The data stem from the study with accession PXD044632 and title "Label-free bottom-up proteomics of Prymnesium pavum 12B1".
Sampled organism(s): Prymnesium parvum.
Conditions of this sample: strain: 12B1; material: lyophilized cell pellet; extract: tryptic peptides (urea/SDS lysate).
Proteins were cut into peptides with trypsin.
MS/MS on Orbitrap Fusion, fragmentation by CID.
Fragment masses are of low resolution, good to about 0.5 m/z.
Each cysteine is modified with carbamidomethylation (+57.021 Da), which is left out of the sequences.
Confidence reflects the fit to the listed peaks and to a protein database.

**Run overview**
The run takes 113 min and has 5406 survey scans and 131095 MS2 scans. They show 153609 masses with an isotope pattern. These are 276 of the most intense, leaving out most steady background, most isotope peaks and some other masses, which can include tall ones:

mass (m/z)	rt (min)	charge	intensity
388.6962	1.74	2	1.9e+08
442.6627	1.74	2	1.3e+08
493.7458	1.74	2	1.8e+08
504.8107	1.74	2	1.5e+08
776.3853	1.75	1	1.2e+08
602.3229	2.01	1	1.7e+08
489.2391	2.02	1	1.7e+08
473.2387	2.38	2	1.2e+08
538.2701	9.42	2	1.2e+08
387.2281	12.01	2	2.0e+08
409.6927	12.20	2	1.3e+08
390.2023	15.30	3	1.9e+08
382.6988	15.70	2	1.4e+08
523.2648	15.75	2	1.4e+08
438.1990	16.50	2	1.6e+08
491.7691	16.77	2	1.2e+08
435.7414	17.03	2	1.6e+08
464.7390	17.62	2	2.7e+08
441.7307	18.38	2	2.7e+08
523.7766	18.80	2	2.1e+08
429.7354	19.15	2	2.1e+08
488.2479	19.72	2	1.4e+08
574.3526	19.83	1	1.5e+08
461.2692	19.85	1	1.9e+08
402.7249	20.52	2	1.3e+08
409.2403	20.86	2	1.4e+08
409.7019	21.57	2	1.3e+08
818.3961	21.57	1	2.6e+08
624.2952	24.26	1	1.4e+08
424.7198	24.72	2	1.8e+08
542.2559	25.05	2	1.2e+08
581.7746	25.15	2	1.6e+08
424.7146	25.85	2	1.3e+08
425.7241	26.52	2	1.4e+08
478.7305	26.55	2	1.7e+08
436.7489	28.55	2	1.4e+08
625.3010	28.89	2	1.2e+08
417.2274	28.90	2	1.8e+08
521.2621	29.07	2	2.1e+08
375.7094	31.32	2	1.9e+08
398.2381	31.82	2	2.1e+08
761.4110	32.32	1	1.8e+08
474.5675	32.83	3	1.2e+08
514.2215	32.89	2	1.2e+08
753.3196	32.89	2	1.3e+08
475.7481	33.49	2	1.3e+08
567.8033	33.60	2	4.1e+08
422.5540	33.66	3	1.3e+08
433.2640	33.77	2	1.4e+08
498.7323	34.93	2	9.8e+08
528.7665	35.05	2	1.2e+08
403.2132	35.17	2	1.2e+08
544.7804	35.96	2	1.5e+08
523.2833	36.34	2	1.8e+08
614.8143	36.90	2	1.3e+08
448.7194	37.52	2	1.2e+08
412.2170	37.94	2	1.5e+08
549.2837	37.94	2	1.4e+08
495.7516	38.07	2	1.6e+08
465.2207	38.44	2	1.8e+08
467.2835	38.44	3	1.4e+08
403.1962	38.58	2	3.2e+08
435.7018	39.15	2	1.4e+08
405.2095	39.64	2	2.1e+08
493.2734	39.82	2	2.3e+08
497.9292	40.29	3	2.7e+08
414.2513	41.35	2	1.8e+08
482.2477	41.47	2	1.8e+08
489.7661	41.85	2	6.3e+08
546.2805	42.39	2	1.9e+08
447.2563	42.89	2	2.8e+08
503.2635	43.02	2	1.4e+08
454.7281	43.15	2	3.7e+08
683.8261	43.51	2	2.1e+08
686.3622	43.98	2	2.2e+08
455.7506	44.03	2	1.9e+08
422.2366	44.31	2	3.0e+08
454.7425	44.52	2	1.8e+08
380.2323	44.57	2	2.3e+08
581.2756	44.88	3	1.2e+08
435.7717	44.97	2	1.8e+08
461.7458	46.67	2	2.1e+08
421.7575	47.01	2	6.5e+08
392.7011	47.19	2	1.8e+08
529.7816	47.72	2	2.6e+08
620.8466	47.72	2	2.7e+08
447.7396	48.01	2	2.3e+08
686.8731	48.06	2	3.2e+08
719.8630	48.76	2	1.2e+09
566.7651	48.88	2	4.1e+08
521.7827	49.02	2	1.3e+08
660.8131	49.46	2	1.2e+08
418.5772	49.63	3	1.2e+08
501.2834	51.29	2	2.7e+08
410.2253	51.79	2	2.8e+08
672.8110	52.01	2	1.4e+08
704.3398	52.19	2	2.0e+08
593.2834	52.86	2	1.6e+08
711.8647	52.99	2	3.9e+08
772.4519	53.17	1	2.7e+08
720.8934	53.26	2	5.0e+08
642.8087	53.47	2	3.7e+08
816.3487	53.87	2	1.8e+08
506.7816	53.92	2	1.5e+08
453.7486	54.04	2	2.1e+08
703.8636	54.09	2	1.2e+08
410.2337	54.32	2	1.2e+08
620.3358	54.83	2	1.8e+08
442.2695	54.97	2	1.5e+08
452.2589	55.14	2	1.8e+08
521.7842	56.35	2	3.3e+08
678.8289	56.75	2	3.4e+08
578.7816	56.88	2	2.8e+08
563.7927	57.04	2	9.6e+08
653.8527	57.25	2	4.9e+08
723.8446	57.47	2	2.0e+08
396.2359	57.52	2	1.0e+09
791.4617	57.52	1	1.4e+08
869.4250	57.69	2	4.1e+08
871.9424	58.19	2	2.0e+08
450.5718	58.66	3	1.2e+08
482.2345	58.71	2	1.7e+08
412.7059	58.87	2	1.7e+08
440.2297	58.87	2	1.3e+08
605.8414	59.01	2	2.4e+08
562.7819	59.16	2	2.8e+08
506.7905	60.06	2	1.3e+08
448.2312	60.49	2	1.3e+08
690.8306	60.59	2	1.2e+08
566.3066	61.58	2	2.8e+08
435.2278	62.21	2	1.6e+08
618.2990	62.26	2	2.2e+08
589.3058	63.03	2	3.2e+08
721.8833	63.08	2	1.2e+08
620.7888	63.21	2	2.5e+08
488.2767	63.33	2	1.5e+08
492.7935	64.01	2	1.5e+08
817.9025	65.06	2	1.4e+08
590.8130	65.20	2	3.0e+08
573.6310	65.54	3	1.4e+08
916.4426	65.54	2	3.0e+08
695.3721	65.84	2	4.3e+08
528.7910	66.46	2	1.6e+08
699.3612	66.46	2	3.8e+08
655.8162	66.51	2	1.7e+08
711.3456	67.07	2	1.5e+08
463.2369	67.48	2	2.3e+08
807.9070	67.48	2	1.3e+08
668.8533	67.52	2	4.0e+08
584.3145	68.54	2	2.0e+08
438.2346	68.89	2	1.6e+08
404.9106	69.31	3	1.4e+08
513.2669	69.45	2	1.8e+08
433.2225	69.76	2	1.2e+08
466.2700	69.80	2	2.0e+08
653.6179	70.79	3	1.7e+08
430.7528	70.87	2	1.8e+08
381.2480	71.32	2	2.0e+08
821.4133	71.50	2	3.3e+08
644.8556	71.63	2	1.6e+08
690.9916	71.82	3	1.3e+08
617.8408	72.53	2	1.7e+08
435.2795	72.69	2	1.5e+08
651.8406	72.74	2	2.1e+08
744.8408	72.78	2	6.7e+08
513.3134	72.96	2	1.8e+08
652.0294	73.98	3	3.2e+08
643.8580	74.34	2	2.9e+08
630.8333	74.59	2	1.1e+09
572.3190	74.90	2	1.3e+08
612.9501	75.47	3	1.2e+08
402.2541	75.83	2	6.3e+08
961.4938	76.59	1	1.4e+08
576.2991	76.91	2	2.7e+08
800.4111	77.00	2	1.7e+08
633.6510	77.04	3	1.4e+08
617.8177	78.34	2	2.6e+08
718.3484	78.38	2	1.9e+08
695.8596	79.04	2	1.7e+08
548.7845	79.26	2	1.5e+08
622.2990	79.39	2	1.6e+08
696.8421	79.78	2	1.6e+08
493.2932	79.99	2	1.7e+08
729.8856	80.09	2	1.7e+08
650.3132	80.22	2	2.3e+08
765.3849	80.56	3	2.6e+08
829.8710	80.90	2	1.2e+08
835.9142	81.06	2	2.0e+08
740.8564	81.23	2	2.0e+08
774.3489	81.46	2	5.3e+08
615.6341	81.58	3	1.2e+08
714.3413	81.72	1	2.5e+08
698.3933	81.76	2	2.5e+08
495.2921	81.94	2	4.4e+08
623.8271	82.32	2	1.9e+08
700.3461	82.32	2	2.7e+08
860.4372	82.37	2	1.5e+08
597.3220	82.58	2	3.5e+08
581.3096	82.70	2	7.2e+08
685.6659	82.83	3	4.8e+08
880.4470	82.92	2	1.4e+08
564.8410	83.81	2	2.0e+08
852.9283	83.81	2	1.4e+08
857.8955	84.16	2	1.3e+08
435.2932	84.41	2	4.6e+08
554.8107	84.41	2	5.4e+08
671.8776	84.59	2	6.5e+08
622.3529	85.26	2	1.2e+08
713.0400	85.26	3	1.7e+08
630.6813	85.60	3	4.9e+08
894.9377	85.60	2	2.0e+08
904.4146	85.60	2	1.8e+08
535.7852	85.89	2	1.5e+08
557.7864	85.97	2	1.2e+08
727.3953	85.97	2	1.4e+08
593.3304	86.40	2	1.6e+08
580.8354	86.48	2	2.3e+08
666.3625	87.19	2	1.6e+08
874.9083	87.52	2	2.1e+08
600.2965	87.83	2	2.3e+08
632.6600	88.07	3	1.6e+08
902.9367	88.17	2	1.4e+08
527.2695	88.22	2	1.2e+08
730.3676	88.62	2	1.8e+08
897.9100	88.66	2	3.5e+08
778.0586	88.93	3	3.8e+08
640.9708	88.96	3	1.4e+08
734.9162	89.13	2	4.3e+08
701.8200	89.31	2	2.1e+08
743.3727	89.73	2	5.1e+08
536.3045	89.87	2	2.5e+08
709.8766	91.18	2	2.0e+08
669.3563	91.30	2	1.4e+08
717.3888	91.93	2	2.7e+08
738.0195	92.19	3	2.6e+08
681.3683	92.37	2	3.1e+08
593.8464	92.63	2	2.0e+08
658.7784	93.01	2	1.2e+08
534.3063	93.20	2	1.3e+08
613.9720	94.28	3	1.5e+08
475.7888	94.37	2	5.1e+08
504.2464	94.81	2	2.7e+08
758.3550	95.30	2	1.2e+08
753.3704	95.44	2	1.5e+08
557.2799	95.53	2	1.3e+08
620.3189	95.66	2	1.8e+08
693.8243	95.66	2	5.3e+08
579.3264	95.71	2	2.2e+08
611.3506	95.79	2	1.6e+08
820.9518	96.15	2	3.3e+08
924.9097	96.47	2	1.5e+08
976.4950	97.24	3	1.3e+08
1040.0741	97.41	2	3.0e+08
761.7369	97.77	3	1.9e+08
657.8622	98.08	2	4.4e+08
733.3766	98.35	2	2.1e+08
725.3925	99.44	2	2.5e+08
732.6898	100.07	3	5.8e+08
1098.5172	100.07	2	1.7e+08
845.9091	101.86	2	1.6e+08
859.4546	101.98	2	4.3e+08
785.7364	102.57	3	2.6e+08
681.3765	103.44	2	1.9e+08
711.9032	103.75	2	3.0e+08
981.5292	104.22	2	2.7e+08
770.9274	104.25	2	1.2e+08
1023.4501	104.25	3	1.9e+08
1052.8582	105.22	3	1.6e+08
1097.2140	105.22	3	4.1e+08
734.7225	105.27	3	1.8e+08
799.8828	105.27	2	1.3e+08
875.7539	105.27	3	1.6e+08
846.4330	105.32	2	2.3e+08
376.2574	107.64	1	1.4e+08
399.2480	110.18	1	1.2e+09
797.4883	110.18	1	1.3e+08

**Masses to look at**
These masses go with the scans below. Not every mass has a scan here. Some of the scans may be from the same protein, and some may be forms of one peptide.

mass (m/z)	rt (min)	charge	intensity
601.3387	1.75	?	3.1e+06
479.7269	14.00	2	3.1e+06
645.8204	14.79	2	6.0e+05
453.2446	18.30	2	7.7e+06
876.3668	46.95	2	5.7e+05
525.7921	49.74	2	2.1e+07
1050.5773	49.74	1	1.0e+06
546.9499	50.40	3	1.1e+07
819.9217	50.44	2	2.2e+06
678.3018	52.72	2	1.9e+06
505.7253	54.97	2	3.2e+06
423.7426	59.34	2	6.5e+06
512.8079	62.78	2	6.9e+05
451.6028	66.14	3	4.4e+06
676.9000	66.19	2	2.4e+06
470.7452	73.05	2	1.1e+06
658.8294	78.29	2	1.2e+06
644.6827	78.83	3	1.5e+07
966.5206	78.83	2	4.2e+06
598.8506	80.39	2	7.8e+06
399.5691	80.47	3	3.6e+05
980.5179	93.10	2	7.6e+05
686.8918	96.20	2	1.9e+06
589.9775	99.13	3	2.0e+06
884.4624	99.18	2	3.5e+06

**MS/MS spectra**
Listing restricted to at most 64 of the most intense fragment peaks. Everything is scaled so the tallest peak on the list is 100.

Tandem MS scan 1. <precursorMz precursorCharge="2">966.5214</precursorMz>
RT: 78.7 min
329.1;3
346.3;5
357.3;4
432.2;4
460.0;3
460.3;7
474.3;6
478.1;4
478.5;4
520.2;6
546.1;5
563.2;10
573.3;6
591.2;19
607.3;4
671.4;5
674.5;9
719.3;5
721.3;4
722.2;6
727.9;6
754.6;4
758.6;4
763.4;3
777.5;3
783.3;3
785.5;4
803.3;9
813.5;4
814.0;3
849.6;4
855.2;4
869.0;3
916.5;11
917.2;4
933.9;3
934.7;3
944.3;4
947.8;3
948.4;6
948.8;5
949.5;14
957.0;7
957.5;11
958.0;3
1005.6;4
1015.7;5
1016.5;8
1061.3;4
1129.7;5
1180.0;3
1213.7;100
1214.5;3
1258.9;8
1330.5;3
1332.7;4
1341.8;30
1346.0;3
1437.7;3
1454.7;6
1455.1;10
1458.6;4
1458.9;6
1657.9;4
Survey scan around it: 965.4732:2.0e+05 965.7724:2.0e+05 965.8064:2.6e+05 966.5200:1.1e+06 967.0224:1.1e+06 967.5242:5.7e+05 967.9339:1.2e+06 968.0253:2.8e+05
Identified fragments: 346.3 is y3 +AQK; 474.3 is y5 +GA; 674.5 is y7 +SI; 803.3 is y8 +E; 916.5 is y9 +I; 1015.7 is y10 +V; 1213.7 is y12 +PT; 607.3 is y12²⁺; 1341.8 is y13 +K; 671.4 is y13²⁺; 1455.1 is y14 +I; 814.0 is y16²⁺ +GD; 849.6 is y17²⁺ +A; 478.1 is b5; 591.2 is b6 +I; 1016.5 is b10; 1129.7 is b11 +I; 1258.9 is b12 +E; 1458.9 is b14 +SI; 1657.9 is b17 +GAA; 460.3 is b5-H2O; 573.3 is b6-H2O; 563.2 is a6; 957.5 is precursor-H2O²⁺
ID: YAAGDIKPTVIESIGAAQK [0.99]

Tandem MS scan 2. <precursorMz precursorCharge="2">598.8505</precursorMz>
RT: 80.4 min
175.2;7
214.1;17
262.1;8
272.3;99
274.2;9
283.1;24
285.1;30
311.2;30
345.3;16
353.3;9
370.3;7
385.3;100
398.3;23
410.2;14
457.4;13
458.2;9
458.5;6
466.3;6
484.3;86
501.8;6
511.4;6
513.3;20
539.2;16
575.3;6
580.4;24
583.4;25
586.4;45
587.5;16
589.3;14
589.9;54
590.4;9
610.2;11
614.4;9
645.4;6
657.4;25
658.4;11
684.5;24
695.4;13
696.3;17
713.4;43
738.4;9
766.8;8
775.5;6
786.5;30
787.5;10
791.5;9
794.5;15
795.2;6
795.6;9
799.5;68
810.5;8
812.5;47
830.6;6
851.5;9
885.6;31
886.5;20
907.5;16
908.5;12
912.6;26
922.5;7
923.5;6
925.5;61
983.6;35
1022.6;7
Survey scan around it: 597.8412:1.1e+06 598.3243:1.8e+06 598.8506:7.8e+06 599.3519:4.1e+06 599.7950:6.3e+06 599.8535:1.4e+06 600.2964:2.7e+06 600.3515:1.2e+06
Identified fragments: 175.2 is y1 +R; 272.3 is y2 +P; 385.3 is y3 +I; 484.3 is y4 +V; 583.4 is y5 +V; 684.5 is y6 +T; 799.5 is y7 +D; 912.6 is y8 +L; 983.6 is y9 +A; 214.1 is b2 +VN; 285.1 is b3 +A; 398.3 is b4 +L; 513.3 is b5 +D; 614.4 is b6 +T; 713.4 is b7 +V; 812.5 is b8 +V; 925.5 is b9 +I; 1022.6 is b10 +P; 466.3 is y4-H2O; 695.4 is b7-H2O; 696.3 is b7-NH3; 794.5 is b8-H2O; 907.5 is b9-H2O; 370.3 is a4; 589.9 is precursor-H2O²⁺
ID: VNALDTVVIPR [0.99]

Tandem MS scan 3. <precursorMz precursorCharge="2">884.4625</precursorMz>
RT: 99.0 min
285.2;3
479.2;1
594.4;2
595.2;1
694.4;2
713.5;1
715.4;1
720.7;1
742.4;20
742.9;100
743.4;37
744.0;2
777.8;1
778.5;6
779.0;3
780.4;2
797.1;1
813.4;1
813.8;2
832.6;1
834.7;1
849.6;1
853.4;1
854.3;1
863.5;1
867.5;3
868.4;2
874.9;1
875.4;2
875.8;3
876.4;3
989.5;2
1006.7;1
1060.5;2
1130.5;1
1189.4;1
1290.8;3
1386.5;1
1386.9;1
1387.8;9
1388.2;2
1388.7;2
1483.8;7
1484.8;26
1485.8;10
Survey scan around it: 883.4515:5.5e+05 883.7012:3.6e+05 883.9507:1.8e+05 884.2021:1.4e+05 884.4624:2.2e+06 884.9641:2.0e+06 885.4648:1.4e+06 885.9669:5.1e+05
Identified fragments: 594.4 is y5; 780.4 is y7 +AD; 1483.8 is y14; 742.9 is y14²⁺; 285.2 is b4; 876.4 is y8-NH3
ID: AAAAPPPADLIADFQATK [0.90]

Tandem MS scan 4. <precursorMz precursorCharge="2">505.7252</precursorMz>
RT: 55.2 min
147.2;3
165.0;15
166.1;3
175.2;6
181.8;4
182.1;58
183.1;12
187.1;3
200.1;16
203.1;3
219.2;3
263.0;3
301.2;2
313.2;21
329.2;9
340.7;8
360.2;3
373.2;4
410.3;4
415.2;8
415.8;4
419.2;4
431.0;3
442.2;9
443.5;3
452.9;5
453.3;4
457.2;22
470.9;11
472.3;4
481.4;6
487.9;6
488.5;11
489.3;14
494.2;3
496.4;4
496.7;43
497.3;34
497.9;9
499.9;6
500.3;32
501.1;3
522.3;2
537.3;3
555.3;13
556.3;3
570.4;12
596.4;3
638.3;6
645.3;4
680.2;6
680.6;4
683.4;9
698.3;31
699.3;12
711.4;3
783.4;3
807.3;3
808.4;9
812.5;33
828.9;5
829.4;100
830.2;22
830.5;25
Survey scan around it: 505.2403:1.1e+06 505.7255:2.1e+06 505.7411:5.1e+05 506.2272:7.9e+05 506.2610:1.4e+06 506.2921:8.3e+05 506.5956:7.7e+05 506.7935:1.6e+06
Identified fragments: 182.1 is y1 +Y; 313.2 is y2 +M; 638.3 is y5 +PDL; 373.2 is b3 +KED; 698.3 is b6 +PDL; 829.4 is b7 +M; 415.2 is b7²⁺; 453.3 is b4-NH3; 442.2 is a4; 496.7 is precursor-H2O²⁺; 699.3 is b6+i
ID: KEDPDLMY [0.80]; else something unlisted [0.20]

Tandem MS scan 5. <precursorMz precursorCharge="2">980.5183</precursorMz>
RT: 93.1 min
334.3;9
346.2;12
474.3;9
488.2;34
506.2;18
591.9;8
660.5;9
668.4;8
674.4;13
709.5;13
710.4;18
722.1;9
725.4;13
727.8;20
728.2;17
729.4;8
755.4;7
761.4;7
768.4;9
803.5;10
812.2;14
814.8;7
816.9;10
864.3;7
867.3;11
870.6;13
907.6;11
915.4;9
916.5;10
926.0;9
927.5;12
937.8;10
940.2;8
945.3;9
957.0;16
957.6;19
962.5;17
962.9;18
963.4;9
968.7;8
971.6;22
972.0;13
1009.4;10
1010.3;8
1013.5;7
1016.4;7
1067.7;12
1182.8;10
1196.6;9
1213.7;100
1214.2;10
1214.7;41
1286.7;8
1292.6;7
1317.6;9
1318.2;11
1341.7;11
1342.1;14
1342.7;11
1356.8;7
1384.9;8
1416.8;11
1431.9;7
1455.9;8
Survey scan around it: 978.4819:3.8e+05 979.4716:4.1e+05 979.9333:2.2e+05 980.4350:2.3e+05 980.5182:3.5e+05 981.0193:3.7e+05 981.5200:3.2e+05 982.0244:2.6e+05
Compared with scan 1, this peptide measures about 27.99 Da heavier. Shared peaks include scan 1's y3, y5, y7, y8, y9 and y12. Moved by the same mass: scan 1's b5 to 506.2, b12 to 1286.7.
Identified fragments: 346.2 is y3 +AQK; 474.3 is y5 +GA; 674.4 is y7 +SI; 803.5 is y8 +E; 916.5 is y9 +I; 1213.7 is y12 +PTV; 728.2 is y14²⁺ +IK; 334.3 is b3 +(+27.99)-YAA; 506.2 is b5 +GD; 1286.7 is b12; 907.6 is b18²⁺; 488.2 is b5-H2O; 927.5 is b9-H2O; 1356.8 is b13-NH3; 971.6 is precursor-H2O²⁺
ID: (+27.99)-YAAGDIKPTVIESIGAAQK [0.80]; else something unlisted [0.20]

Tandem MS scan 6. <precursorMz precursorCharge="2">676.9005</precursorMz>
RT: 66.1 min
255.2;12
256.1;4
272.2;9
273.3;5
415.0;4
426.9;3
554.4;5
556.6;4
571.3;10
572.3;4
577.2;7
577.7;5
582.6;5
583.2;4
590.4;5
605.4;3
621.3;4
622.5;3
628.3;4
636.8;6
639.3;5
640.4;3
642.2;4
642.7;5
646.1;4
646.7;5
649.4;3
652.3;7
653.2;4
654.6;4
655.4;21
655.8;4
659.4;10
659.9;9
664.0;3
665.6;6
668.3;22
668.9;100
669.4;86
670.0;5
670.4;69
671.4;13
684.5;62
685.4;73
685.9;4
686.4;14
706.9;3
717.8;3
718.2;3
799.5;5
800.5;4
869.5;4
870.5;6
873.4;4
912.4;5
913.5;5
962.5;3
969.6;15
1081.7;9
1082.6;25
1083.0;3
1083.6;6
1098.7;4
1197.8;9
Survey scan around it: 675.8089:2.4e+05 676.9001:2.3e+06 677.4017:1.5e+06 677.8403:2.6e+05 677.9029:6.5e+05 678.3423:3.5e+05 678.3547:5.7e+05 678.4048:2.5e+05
Relative to scan 2, the neutral mass is about 156.10 Da heavier. The peaks in common include scan 2's y2, y6 and y7. Shifted by that mass: scan 2's b4 to 554.4 (b5 here), b5 to 669.4 (b6 here), b7 to 869.5 (b8 here), b9 to 1081.7 (b10 here).
Identified fragments: 272.2 is y2 +PR; 684.5 is y6; 799.5 is y7 +D; 256.1 is b2 +RV; 554.4 is b5 +NAL; 669.4 is b6 +D; 869.5 is b8 +TV; 1081.7 is b10 +VI; 255.2 is y2-NH3; 668.9 is precursor-NH3²⁺
ID: RVNALDTVVIPR [0.99]

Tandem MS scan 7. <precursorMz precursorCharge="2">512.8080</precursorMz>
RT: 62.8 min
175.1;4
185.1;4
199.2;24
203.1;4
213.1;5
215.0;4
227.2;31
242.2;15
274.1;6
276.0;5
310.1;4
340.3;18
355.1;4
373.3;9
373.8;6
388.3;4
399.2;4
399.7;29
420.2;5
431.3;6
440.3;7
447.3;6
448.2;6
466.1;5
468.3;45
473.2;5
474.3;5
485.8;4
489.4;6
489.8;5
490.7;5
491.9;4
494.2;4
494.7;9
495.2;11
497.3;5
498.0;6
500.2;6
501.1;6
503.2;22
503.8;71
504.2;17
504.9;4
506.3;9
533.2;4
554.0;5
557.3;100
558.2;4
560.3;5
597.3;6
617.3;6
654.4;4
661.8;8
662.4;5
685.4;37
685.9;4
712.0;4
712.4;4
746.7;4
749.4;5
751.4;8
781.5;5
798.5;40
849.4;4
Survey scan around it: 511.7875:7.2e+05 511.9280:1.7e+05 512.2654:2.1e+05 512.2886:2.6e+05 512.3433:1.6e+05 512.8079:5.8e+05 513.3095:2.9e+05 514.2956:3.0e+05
Identified fragments: 175.1 is y1 +R; 557.3 is y5; 685.4 is y6 +Q; 798.5 is y7 +L; 399.7 is y7²⁺; 227.2 is b2 +LL; 340.3 is b3 +L; 468.3 is b4 +Q; 751.4 is b7 +PGE; 199.2 is a2; 440.3 is a4; 503.8 is precursor-H2O²⁺; 558.2 is y5+i
ID: LLLQPGEVR [0.95]

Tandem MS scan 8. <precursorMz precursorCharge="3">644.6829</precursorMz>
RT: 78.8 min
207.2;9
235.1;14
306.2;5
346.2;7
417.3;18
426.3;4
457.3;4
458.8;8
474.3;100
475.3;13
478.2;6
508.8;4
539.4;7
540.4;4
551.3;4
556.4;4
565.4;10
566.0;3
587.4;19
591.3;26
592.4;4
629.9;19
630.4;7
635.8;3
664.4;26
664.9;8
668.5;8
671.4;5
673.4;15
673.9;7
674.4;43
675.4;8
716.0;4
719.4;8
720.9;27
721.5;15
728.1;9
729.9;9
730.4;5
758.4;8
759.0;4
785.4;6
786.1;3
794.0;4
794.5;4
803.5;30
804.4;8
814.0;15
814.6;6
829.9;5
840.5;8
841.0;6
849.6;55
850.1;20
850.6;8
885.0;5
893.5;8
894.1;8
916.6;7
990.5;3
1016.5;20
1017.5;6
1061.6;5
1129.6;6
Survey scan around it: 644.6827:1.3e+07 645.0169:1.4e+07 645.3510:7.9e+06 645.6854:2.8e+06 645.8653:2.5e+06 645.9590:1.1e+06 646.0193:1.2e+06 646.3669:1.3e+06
Same neutral mass as scan 1, at another charge and at about the same time. Shared peaks include that scan's y3, y5, y7, y8, y9, y13²⁺, y16²⁺ and y17²⁺.
Identified fragments: 346.2 is y3 +AQK; 417.3 is y4 +A; 474.3 is y5 +G; 587.4 is y6 +I; 674.4 is y7 +S; 803.5 is y8 +E; 916.6 is y9 +I; 458.8 is y9²⁺; 671.4 is y13²⁺; 728.1 is y14²⁺ +I; 814.0 is y16²⁺ +GD; 849.6 is y17²⁺ +A; 235.1 is b2 +YA; 306.2 is b3 +A; 478.2 is b5 +GD; 591.3 is b6 +I; 719.4 is b7 +K; 1016.5 is b10 +PTV; 1129.6 is b11 +I; 565.4 is b11²⁺; 629.9 is b12²⁺ +E; 673.4 is b13²⁺ +S; 729.9 is b14²⁺ +I; 758.4 is b15²⁺ +G; 794.0 is b16²⁺ +A; 893.5 is b18²⁺ +AQ; 457.3 is y5-NH3; 664.4 is b13-H2O²⁺; 720.9 is b14-H2O²⁺; 207.2 is a2; 475.3 is y5+i; 592.4 is b6+i; 675.4 is y7+i; 804.4 is y8+i; 1017.5 is b10+i
ID: YAAGDIKPTVIESIGAAQK [0.99]

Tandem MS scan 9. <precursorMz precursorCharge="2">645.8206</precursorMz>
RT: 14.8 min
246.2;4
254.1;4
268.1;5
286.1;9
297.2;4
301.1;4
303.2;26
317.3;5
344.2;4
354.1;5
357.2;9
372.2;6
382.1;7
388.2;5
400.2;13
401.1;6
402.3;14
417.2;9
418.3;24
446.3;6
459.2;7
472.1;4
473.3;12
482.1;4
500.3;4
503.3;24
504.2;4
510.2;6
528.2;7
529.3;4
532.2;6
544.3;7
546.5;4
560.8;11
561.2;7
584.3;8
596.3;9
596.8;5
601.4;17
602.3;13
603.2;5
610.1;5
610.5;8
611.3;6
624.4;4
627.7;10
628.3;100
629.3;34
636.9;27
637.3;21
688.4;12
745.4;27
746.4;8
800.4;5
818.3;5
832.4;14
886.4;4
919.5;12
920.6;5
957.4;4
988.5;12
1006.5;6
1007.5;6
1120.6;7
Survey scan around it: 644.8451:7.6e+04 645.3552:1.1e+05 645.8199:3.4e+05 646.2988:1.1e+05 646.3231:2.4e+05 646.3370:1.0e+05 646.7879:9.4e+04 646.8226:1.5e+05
Identified fragments: 246.2 is y2 +AR; 303.2 is y3 +G; 402.3 is y4 +V; 473.3 is y5 +A; 544.3 is y6 +A; 601.4 is y7 +G; 688.4 is y8 +S; 745.4 is y9 +G; 832.4 is y10 +S; 919.5 is y11 +S; 1006.5 is y12 +S; 532.2 is y13²⁺ +G; 1120.6 is y14 +G; 560.8 is y14²⁺; 596.3 is y15²⁺ +A; 372.2 is b5; 459.2 is b6 +S; 818.3 is b11; 988.5 is b13 +AV; 286.1 is y3-NH3; 584.3 is y7-NH3; 354.1 is b5-H2O; 528.2 is b7-H2O; 800.4 is b11-H2O; 344.2 is a5; 636.9 is precursor-H2O²⁺; 746.4 is y9+i; 920.6 is y11+i
ID: VAGGSSSGSGAAVGAR [0.99]

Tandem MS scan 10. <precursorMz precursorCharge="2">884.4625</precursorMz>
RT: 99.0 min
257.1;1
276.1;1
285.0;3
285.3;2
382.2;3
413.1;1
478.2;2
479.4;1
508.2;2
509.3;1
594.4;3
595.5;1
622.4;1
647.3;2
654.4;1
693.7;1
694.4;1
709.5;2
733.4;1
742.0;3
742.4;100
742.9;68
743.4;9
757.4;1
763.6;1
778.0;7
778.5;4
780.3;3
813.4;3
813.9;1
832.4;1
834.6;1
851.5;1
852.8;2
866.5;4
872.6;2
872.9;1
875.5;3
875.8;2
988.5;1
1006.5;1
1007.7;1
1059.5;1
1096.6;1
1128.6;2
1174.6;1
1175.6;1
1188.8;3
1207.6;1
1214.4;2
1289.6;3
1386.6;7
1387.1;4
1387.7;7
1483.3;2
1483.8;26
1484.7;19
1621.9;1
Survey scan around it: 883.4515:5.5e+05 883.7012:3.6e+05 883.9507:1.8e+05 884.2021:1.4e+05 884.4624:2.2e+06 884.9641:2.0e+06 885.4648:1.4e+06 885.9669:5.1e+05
Same precursor as scan 3 and at about the same time. Recurring here: that scan's b4, y5, y7, y14 and y14²⁺.
Identified fragments: 594.4 is y5; 780.3 is y7 +AD; 1289.6 is y12; 1386.6 is y13 +P; 1483.8 is y14 +P; 742.4 is y14²⁺; 778.0 is y15²⁺ +A; 813.4 is y16²⁺ +A; 285.0 is b4; 382.2 is b5 +P; 595.5 is y5+i; 1484.7 is y14+i
ID: AAAAPPPADLIADFQATK [0.99]

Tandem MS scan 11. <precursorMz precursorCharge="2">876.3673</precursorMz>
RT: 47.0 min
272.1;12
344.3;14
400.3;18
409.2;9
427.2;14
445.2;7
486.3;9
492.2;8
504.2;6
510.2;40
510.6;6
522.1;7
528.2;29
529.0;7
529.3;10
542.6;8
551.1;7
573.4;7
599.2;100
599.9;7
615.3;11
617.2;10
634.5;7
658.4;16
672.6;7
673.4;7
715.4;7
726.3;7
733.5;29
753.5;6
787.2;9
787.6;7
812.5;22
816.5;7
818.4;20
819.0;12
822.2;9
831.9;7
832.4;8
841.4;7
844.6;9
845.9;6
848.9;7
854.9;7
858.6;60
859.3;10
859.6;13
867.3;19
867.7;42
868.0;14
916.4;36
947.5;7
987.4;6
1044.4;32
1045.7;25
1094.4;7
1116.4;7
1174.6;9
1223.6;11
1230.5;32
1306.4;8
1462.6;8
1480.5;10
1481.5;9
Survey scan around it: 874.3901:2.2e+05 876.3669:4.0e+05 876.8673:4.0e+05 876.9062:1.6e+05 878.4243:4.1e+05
Identified fragments: 272.1 is y2 +PR; 400.3 is y4 +GA; 529.3 is y5 +E; 658.4 is y6 +E; 787.6 is y7 +E; 916.4 is y8 +E; 987.4 is y9 +A; 1044.4 is y10 +G; 1230.5 is y12 +GE; 522.1 is b5; 1094.4 is b11; 1223.6 is b12 +E; 1480.5 is b15 +EGA; 831.9 is y16-H2O²⁺; 504.2 is b5-H2O; 818.4 is b9-H2O; 947.5 is b10-H2O; 1462.6 is b15-H2O; 867.7 is precursor-H2O²⁺; 1481.5 is b15+i
ID: ASFSEGEGAEEEEGAPR [0.99]

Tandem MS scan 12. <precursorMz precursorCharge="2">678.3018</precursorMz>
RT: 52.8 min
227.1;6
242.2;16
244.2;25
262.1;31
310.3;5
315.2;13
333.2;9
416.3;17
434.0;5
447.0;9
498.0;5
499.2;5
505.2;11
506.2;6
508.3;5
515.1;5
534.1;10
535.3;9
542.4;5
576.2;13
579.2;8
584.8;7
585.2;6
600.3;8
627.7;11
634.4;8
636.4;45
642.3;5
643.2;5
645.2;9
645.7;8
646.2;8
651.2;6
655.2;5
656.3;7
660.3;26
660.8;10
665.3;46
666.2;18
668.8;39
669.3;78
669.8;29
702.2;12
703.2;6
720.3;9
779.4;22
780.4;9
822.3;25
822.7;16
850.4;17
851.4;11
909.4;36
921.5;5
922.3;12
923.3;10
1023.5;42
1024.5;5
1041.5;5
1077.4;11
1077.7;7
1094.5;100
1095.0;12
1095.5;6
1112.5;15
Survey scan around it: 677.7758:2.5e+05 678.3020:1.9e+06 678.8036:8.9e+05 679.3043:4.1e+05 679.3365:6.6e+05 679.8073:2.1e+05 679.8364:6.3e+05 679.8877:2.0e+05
Identified fragments: 244.2 is y2 +PK; 416.3 is y4 +TA; 579.2 is y5 +Y; 636.4 is y6 +G; 822.3 is y7 +W; 909.4 is y8 +S; 1023.5 is y9 +N; 1094.5 is y10 +A; 627.7 is y11²⁺ +C; 262.1 is b2 +TC; 333.2 is b3 +A; 447.0 is b4 +N; 534.1 is b5 +S; 720.3 is b6 +W; 1041.5 is b9 +GYT; 1112.5 is b10 +A; 227.1 is y2-NH3; 702.2 is b6-H2O; 922.3 is b8-H2O; 315.2 is y3 or b3-H2O; 669.3 is precursor-H2O²⁺
ID: TCANSWGYTAPK [0.99]

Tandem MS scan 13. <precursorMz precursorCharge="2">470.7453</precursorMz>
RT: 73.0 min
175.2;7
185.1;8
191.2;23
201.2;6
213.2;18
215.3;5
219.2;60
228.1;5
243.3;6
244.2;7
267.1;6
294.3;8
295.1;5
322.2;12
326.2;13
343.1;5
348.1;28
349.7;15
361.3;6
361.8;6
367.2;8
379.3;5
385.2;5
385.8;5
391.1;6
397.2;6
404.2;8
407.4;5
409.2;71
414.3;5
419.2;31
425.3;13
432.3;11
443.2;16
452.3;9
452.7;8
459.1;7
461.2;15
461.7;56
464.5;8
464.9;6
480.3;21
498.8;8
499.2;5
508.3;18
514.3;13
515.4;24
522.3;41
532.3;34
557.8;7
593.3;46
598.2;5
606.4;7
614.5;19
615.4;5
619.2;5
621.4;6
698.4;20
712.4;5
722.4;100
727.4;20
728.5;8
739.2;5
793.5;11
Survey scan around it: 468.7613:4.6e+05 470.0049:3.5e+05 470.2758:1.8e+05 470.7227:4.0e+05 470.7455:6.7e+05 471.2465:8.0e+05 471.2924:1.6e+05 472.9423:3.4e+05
Identified fragments: 175.2 is y1 +R; 322.2 is y2 +F; 409.2 is y3 +S; 522.3 is y4 +L; 593.3 is y5 +A; 722.4 is y6 +E; 793.5 is y7 +A; 397.2 is y7²⁺; 219.2 is b2 +FA; 348.1 is b3 +E; 419.2 is b4 +A; 532.3 is b5 +L; 619.2 is b6 +S; 201.2 is b2-H2O; 514.3 is b5-H2O; 191.2 is a2; 461.7 is precursor-H2O²⁺
ID: FAEALSFR [0.99]

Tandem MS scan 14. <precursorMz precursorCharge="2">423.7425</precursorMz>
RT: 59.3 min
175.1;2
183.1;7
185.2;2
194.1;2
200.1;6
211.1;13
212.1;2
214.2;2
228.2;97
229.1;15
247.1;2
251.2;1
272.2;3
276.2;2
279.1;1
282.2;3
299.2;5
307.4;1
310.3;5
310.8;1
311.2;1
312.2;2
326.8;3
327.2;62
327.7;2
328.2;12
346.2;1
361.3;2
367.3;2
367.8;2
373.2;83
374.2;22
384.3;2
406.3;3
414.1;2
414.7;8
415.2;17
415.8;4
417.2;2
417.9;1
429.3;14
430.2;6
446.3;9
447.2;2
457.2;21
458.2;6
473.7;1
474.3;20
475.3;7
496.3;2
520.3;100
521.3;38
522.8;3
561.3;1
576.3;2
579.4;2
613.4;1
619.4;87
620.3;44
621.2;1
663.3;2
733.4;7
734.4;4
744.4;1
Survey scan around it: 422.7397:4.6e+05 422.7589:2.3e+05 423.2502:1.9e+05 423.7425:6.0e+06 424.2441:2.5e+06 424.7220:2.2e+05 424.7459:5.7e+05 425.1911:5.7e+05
Identified fragments: 373.2 is y3 +PTR; 520.3 is y4 +F; 619.4 is y5 +V; 733.4 is y6 +N; 228.2 is b2 +LN; 327.2 is b3 +V; 474.3 is b4 +F; 211.1 is b2-NH3; 457.2 is b4-NH3; 200.1 is a2; 299.2 is a3; 446.3 is a4; 374.2 is y3+i; 458.2 is b4-NH3+i; 475.3 is b4+i; 521.3 is y4+i; 620.3 is y5+i; 734.4 is y6+i
ID: LNVFPTR [0.99]

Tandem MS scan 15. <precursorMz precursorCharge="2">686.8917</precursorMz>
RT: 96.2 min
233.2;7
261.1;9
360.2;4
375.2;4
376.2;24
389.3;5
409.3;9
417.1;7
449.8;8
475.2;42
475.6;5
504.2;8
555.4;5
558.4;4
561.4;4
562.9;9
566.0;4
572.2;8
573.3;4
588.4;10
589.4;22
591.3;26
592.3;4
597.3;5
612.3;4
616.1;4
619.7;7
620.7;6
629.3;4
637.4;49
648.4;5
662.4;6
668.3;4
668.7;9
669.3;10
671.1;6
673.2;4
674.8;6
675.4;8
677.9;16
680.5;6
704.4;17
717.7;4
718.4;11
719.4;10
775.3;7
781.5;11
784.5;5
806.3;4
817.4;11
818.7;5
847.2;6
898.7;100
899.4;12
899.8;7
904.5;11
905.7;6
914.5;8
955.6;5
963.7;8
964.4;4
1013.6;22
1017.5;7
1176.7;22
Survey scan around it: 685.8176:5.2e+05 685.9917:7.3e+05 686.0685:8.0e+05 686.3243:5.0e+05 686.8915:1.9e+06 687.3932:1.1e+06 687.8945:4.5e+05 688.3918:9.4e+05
Identified fragments: 389.3 is y3 +ITR; 589.4 is y5 +TV; 898.7 is y8 +PLV; 1013.6 is y9 +D; 1176.7 is y10 +Y; 637.4 is y11²⁺ +P; 360.2 is b3 +VPY; 475.2 is b4 +D; 572.2 is b5 +P; 677.9 is precursor-H2O²⁺; 573.3 is b5+i
ID: VPYDPLVTVITR [0.99]

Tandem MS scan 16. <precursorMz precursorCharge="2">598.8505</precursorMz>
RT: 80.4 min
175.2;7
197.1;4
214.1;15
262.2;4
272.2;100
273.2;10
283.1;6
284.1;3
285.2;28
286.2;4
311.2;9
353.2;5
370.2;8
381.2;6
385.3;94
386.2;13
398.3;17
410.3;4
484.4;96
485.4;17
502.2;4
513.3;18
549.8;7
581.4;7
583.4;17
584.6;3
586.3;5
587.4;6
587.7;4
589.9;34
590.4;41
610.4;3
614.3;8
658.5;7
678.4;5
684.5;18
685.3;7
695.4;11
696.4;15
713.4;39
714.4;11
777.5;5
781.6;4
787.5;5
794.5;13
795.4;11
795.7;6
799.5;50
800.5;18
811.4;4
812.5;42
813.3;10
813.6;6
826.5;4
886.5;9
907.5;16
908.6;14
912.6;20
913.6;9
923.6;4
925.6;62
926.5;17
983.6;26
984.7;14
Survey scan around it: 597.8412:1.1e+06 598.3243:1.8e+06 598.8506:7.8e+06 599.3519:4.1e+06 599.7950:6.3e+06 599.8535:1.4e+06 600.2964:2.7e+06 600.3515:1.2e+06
Same precursor as scan 2 and at about the same time. Recurring here: that scan's y2, y3, y4, y5, y6, y7, y8 and y9.
Identified fragments: 175.2 is y1 +R; 272.2 is y2 +P; 385.3 is y3 +I; 484.4 is y4 +V; 583.4 is y5 +V; 684.5 is y6 +T; 799.5 is y7 +D; 912.6 is y8 +L; 983.6 is y9 +A; 214.1 is b2 +VN; 285.2 is b3 +A; 398.3 is b4 +L; 513.3 is b5 +D; 614.3 is b6 +T; 713.4 is b7 +V; 812.5 is b8 +V; 925.6 is b9 +I; 781.6 is y7-H2O; 197.1 is b2-NH3; 381.2 is b4-NH3; 695.4 is b7-H2O; 696.4 is b7-NH3; 794.5 is b8-H2O; 907.5 is b9-H2O; 370.2 is a4; 586.3 is a6; 589.9 is precursor-H2O²⁺; 386.2 is y3+i; 485.4 is y4+i; 584.6 is y5+i; 714.4 is b7+i; 800.5 is y7+i; 813.3 is b8+i; 913.6 is y8+i; 926.5 is b9+i; 984.7 is y9+i
ID: VNALDTVVIPR [0.99]

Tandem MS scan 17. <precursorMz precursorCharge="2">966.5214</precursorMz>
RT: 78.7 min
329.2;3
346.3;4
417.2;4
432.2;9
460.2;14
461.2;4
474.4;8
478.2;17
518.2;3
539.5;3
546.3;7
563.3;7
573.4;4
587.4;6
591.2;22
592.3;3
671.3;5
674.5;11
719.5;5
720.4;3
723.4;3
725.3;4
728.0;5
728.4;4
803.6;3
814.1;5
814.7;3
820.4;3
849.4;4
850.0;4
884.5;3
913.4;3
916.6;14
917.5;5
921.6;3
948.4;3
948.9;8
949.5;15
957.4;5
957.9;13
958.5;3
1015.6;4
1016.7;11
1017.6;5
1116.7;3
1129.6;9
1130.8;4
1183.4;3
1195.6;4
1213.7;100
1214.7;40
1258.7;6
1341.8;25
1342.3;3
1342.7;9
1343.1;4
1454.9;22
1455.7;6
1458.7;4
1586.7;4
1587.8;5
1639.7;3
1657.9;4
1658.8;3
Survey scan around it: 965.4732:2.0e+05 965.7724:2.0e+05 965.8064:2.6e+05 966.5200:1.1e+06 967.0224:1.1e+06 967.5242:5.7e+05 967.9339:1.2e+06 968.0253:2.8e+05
Same precursor as scan 1 and at about the same time. Shared peaks include scan 1's y7, y8, y9, y10, y12, y13, y14 and y16²⁺.
Identified fragments: 346.3 is y3 +AQK; 417.2 is y4 +A; 474.4 is y5 +G; 587.4 is y6 +I; 674.5 is y7 +S; 803.6 is y8 +E; 916.6 is y9 +I; 1015.6 is y10 +V; 1116.7 is y11 +T; 1213.7 is y12 +P; 1341.8 is y13 +K; 1454.9 is y14 +I; 728.0 is y14²⁺; 814.1 is y16²⁺ +GD; 478.2 is b5; 591.2 is b6 +I; 719.5 is b7 +K; 917.5 is b9 +PT; 1016.7 is b10 +V; 1129.6 is b11 +I; 1258.7 is b12 +E; 1458.7 is b14 +SI; 1657.9 is b17 +GAA; 329.2 is y3-NH3; 460.2 is b5-H2O; 573.4 is b6-H2O; 563.3 is a6; 592.3 is b6+i; 720.4 is b7+i; 1017.6 is b10+i; 1130.8 is b11+i; 1214.7 is y12+i; 1455.7 is y14+i; 1658.8 is b17+i
ID: YAAGDIKPTVIESIGAAQK [0.99]

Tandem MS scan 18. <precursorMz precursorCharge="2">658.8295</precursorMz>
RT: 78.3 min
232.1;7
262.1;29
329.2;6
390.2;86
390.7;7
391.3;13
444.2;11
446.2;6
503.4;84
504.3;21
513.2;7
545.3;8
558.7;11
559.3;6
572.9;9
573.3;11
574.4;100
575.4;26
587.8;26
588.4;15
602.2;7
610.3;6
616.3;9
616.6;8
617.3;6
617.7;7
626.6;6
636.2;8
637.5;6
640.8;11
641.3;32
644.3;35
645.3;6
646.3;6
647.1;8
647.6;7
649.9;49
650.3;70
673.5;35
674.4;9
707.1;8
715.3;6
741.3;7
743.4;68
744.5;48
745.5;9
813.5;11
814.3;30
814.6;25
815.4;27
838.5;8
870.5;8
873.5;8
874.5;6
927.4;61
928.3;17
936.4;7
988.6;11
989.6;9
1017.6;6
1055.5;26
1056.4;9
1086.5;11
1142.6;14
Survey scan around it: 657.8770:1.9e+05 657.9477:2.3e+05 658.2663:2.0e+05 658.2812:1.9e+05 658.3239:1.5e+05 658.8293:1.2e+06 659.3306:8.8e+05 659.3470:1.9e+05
Identified fragments: 262.1 is y2 +SR; 390.2 is y3 +Q; 503.4 is y4 +L; 574.4 is y5 +A; 673.5 is y6 +V; 744.5 is y7 +A; 873.5 is y8 +E; 988.6 is y9 +D; 587.8 is y10²⁺ +W; 329.2 is b3 +AAW; 444.2 is b4 +D; 573.3 is b5 +E; 644.3 is b6 +A; 743.4 is b7 +V; 814.3 is b8 +A; 927.4 is b9 +L; 1055.5 is b10 +Q; 1142.6 is b11 +S; 545.3 is a5; 616.3 is a6; 715.3 is a7; 649.9 is precursor-H2O²⁺; 504.3 is y4+i; 575.4 is y5+i; 645.3 is b6+i; 674.4 is y6+i; 745.5 is y7+i; 928.3 is b9+i; 1056.4 is b10+i
ID: AAWDEAVALQSR [0.99]

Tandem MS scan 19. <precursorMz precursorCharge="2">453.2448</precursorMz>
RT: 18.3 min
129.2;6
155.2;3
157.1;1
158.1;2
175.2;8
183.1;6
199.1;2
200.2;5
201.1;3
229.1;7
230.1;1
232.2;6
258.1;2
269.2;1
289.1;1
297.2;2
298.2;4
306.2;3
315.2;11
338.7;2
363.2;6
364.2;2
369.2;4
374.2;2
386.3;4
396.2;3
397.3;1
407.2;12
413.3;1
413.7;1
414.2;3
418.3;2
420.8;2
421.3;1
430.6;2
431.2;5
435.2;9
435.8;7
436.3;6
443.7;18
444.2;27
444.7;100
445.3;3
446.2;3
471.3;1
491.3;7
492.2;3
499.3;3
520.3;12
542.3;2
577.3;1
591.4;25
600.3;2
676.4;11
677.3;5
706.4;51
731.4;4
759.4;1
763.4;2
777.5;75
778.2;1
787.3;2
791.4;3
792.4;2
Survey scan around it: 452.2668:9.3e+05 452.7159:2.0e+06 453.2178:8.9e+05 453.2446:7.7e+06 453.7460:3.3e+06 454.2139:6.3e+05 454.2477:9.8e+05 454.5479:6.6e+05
Identified fragments: 175.2 is y1 +R; 306.2 is y2 +M; 407.2 is y3 +T; 520.3 is y4 +L; 591.4 is y5 +A; 706.4 is y6 +D; 777.5 is y7 +A; 200.2 is b2 +KA; 315.2 is b3 +D; 386.3 is b4 +A; 499.3 is b5 +L; 731.4 is b7 +TM; 183.1 is b2-NH3; 297.2 is b3-H2O; 298.2 is b3-NH3; 369.2 is b4-NH3; 444.7 is precursor-H2O²⁺
ID: KADALTMR [0.99]

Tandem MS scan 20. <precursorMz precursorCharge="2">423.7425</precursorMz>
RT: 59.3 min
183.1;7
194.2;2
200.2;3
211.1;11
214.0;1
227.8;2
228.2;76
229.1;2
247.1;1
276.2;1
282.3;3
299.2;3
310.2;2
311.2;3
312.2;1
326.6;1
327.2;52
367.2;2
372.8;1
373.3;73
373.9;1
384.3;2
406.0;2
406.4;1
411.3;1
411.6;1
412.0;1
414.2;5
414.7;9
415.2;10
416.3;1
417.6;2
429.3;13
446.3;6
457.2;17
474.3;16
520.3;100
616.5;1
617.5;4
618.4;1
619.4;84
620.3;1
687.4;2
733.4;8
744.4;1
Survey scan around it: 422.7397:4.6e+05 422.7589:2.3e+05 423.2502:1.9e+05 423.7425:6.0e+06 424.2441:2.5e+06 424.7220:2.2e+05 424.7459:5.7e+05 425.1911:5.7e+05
Same precursor as scan 14 and at about the same time. Shared peaks include that scan's b2, b3, b4, y3, y4, y5 and y6.
Identified fragments: 373.3 is y3 +PTR; 520.3 is y4 +F; 619.4 is y5 +V; 733.4 is y6 +N; 367.2 is y6²⁺; 228.2 is b2 +LN; 327.2 is b3 +V; 474.3 is b4 +F; 211.1 is b2-NH3; 457.2 is b4-NH3; 200.2 is a2; 299.2 is a3; 446.3 is a4; 414.7 is precursor-H2O²⁺; 620.3 is y5+i
ID: LNVFPTR [0.99]

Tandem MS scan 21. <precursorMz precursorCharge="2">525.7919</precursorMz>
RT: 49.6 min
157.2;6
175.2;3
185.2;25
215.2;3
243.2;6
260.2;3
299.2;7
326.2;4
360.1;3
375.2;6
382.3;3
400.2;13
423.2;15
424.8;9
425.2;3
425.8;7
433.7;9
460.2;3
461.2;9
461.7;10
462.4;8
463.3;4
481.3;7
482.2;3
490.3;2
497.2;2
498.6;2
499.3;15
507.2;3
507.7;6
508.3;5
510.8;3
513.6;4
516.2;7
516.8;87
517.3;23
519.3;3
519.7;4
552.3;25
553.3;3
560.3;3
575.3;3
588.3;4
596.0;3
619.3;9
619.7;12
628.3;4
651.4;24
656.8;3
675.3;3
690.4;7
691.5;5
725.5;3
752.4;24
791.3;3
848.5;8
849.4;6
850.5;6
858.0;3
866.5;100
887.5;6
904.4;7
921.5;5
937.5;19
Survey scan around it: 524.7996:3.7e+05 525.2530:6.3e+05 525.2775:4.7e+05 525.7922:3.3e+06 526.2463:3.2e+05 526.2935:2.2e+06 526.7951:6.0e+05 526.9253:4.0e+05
Identified fragments: 260.2 is y2 +IK; 423.2 is y3 +Y; 552.3 is y4 +E; 651.4 is y5 +V; 326.2 is y5²⁺; 752.4 is y6 +T; 866.5 is y7 +N; 433.7 is y7²⁺; 937.5 is y8 +A; 185.2 is b2 +IA; 299.2 is b3 +N; 400.2 is b4 +T; 499.3 is b5 +V; 628.3 is b6 +E; 791.3 is b7 +Y; 904.4 is b8 +I; 243.2 is y2-NH3; 848.5 is y7-H2O; 424.8 is y7-H2O²⁺; 382.3 is b4-H2O; 481.3 is b5-H2O; 887.5 is b8-NH3; 157.2 is a2; 516.8 is precursor-H2O²⁺; 553.3 is y4+i
ID: IANTVEYIK [0.99]

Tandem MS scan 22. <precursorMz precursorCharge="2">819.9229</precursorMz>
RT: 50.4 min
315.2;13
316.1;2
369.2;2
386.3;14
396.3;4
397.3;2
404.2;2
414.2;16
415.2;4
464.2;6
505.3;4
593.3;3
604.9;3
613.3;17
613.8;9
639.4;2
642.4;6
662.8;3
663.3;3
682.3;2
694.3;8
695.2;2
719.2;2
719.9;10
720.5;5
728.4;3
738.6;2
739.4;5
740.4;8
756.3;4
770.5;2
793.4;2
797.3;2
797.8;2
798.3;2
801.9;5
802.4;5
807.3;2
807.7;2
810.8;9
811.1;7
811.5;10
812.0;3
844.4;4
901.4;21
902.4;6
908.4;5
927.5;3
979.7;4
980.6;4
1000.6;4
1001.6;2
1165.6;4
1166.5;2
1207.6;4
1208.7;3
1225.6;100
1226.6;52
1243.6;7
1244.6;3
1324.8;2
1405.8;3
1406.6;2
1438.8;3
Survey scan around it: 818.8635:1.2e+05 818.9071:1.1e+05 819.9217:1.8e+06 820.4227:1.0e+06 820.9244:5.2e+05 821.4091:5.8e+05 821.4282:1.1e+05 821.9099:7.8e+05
Identified fragments: 404.2 is y4; 505.3 is y5 +T; 642.4 is y6 +H; 844.4 is y8 +SD; 901.4 is y9 +G; 1000.6 is y10 +V; 1225.6 is y12 +PQ; 613.3 is y12²⁺; 1324.8 is y13 +V; 1438.8 is y14 +N; 719.9 is y14²⁺; 315.2 is b3 +TVN; 414.2 is b4 +V; 639.4 is b6 +PQ; 1405.8 is b14; 739.4 is y7-H2O; 740.4 is y7-NH3; 396.3 is b4-H2O; 720.5 is b7-H2O; 386.3 is a4 or y4-H2O; 810.8 is precursor-H2O²⁺; 415.2 is b4+i; 902.4 is y9+i; 1001.6 is y10+i; 1226.6 is y12+i; 1406.6 is b14+i
ID: TVNVPQVGSDHTGLSK [0.99]

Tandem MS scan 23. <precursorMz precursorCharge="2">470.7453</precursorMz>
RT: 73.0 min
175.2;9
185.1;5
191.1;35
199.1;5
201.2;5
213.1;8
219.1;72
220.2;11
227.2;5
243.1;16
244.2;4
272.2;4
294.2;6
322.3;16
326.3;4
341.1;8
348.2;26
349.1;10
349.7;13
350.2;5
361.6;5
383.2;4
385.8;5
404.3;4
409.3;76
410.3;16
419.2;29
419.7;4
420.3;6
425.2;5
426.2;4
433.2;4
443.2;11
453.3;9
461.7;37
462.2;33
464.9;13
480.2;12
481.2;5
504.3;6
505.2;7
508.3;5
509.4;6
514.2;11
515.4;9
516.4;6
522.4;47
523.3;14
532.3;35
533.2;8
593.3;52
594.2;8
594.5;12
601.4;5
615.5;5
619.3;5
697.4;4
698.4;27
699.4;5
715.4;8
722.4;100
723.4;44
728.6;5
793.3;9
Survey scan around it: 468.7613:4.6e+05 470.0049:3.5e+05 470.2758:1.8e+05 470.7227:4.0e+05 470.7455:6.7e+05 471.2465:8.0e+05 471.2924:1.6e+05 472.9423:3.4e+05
Same precursor as scan 13 and at about the same time. Shared peaks include scan 13's b6, y1, y2, y3, y4, y5, y6 and y7.
Identified fragments: 175.2 is y1 +R; 322.3 is y2 +F; 409.3 is y3 +S; 522.4 is y4 +L; 593.3 is y5 +A; 722.4 is y6 +E; 793.3 is y7 +A; 219.1 is b2 +FA; 348.2 is b3 +E; 419.2 is b4 +A; 532.3 is b5 +L; 619.3 is b6 +S; 505.2 is y4-NH3; 201.2 is b2-H2O; 514.2 is b5-H2O; 191.1 is a2; 461.7 is precursor-H2O²⁺; 410.3 is y3+i; 523.3 is y4+i; 533.2 is b5+i; 594.2 is y5+i; 723.4 is y6+i
ID: FAEALSFR [0.99]

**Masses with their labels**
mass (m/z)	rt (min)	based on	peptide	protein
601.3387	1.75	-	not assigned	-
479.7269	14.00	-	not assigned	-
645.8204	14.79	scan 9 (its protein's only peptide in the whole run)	VAGGSSSGSGAAVGAR	Amidase domain-containing protein (A0AB34J881) (rests on one peptide)
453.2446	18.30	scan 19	KADALTMR	V-type proton ATPase subunit D (A0AB34IR72)
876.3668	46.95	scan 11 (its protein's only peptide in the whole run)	ASFSEGEGAEEEEGAPR	Nucleolar protein 11 C-terminal domain-containing protein (A0AB34IKU9) (rests on one peptide)
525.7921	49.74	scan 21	IANTVEYIK	V-type proton ATPase subunit D (A0AB34IR72)
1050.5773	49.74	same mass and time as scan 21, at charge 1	IANTVEYIK	V-type proton ATPase subunit D (A0AB34IR72)
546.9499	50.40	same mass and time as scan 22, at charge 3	TVNVPQVGSDHTGLSK	V-type proton ATPase subunit D (A0AB34IR72)
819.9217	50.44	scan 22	TVNVPQVGSDHTGLSK	V-type proton ATPase subunit D (A0AB34IR72)
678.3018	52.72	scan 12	TCANSWGYTAPK	Hydroxymethylglutaryl-CoA synthase (A0AB34IQK4)
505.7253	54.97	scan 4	KEDPDLMY (uncertain)	V-type proton ATPase subunit D (A0AB34IR72), if the peptide is right
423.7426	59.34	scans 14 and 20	LNVFPTR	V-type proton ATPase subunit D (A0AB34IR72)
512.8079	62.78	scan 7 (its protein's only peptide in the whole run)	LLLQPGEVR	Endo-1,3(4)-beta-glucanase (A0AB34K8N5) (rests on one peptide)
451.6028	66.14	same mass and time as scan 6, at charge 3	RVNALDTVVIPR	V-type proton ATPase subunit D (A0AB34IR72)
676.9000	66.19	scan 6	RVNALDTVVIPR	V-type proton ATPase subunit D (A0AB34IR72)
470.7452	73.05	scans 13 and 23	FAEALSFR	Uncharacterized protein (A0AB34IZA1)
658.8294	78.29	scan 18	AAWDEAVALQSR	Uncharacterized protein (A0AB34IZA1)
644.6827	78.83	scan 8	YAAGDIKPTVIESIGAAQK	V-type proton ATPase subunit D (A0AB34IR72)
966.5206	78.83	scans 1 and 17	YAAGDIKPTVIESIGAAQK	V-type proton ATPase subunit D (A0AB34IR72)
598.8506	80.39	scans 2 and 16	VNALDTVVIPR	V-type proton ATPase subunit D (A0AB34IR72)
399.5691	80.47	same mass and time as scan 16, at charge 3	VNALDTVVIPR	V-type proton ATPase subunit D (A0AB34IR72)
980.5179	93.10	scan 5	(+27.99)-YAAGDIKPTVIESIGAAQK (uncertain)	V-type proton ATPase subunit D (A0AB34IR72), if the peptide is right
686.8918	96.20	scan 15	VPYDPLVTVITR	Uncharacterized protein (A0AB34IZA1)
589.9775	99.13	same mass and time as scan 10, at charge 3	AAAAPPPADLIADFQATK	V-type proton ATPase subunit D (A0AB34IR72)
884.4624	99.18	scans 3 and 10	AAAAPPPADLIADFQATK	V-type proton ATPase subunit D (A0AB34IR72)

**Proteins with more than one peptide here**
- Scans 1, 2, 3, 6, 8, 10, 14, 16, 17, 19, 20, 21 and 22: 8 peptides of V-type proton ATPase subunit D (AB1Y20_008742, A0AB34IR72). These scans cover residues 8-14, 37-44, 75-93, 112-127, 169-189 and 226-243 of its 251 residues. Scans 4 and 5 may belong here too.
- Scans 13, 15, 18 and 23: 3 peptides of Uncharacterized protein (AB1Y20_004434, A0AB34IZA1). These scans cover residues 114-125, 231-238 and 252-263 of its 410 residues.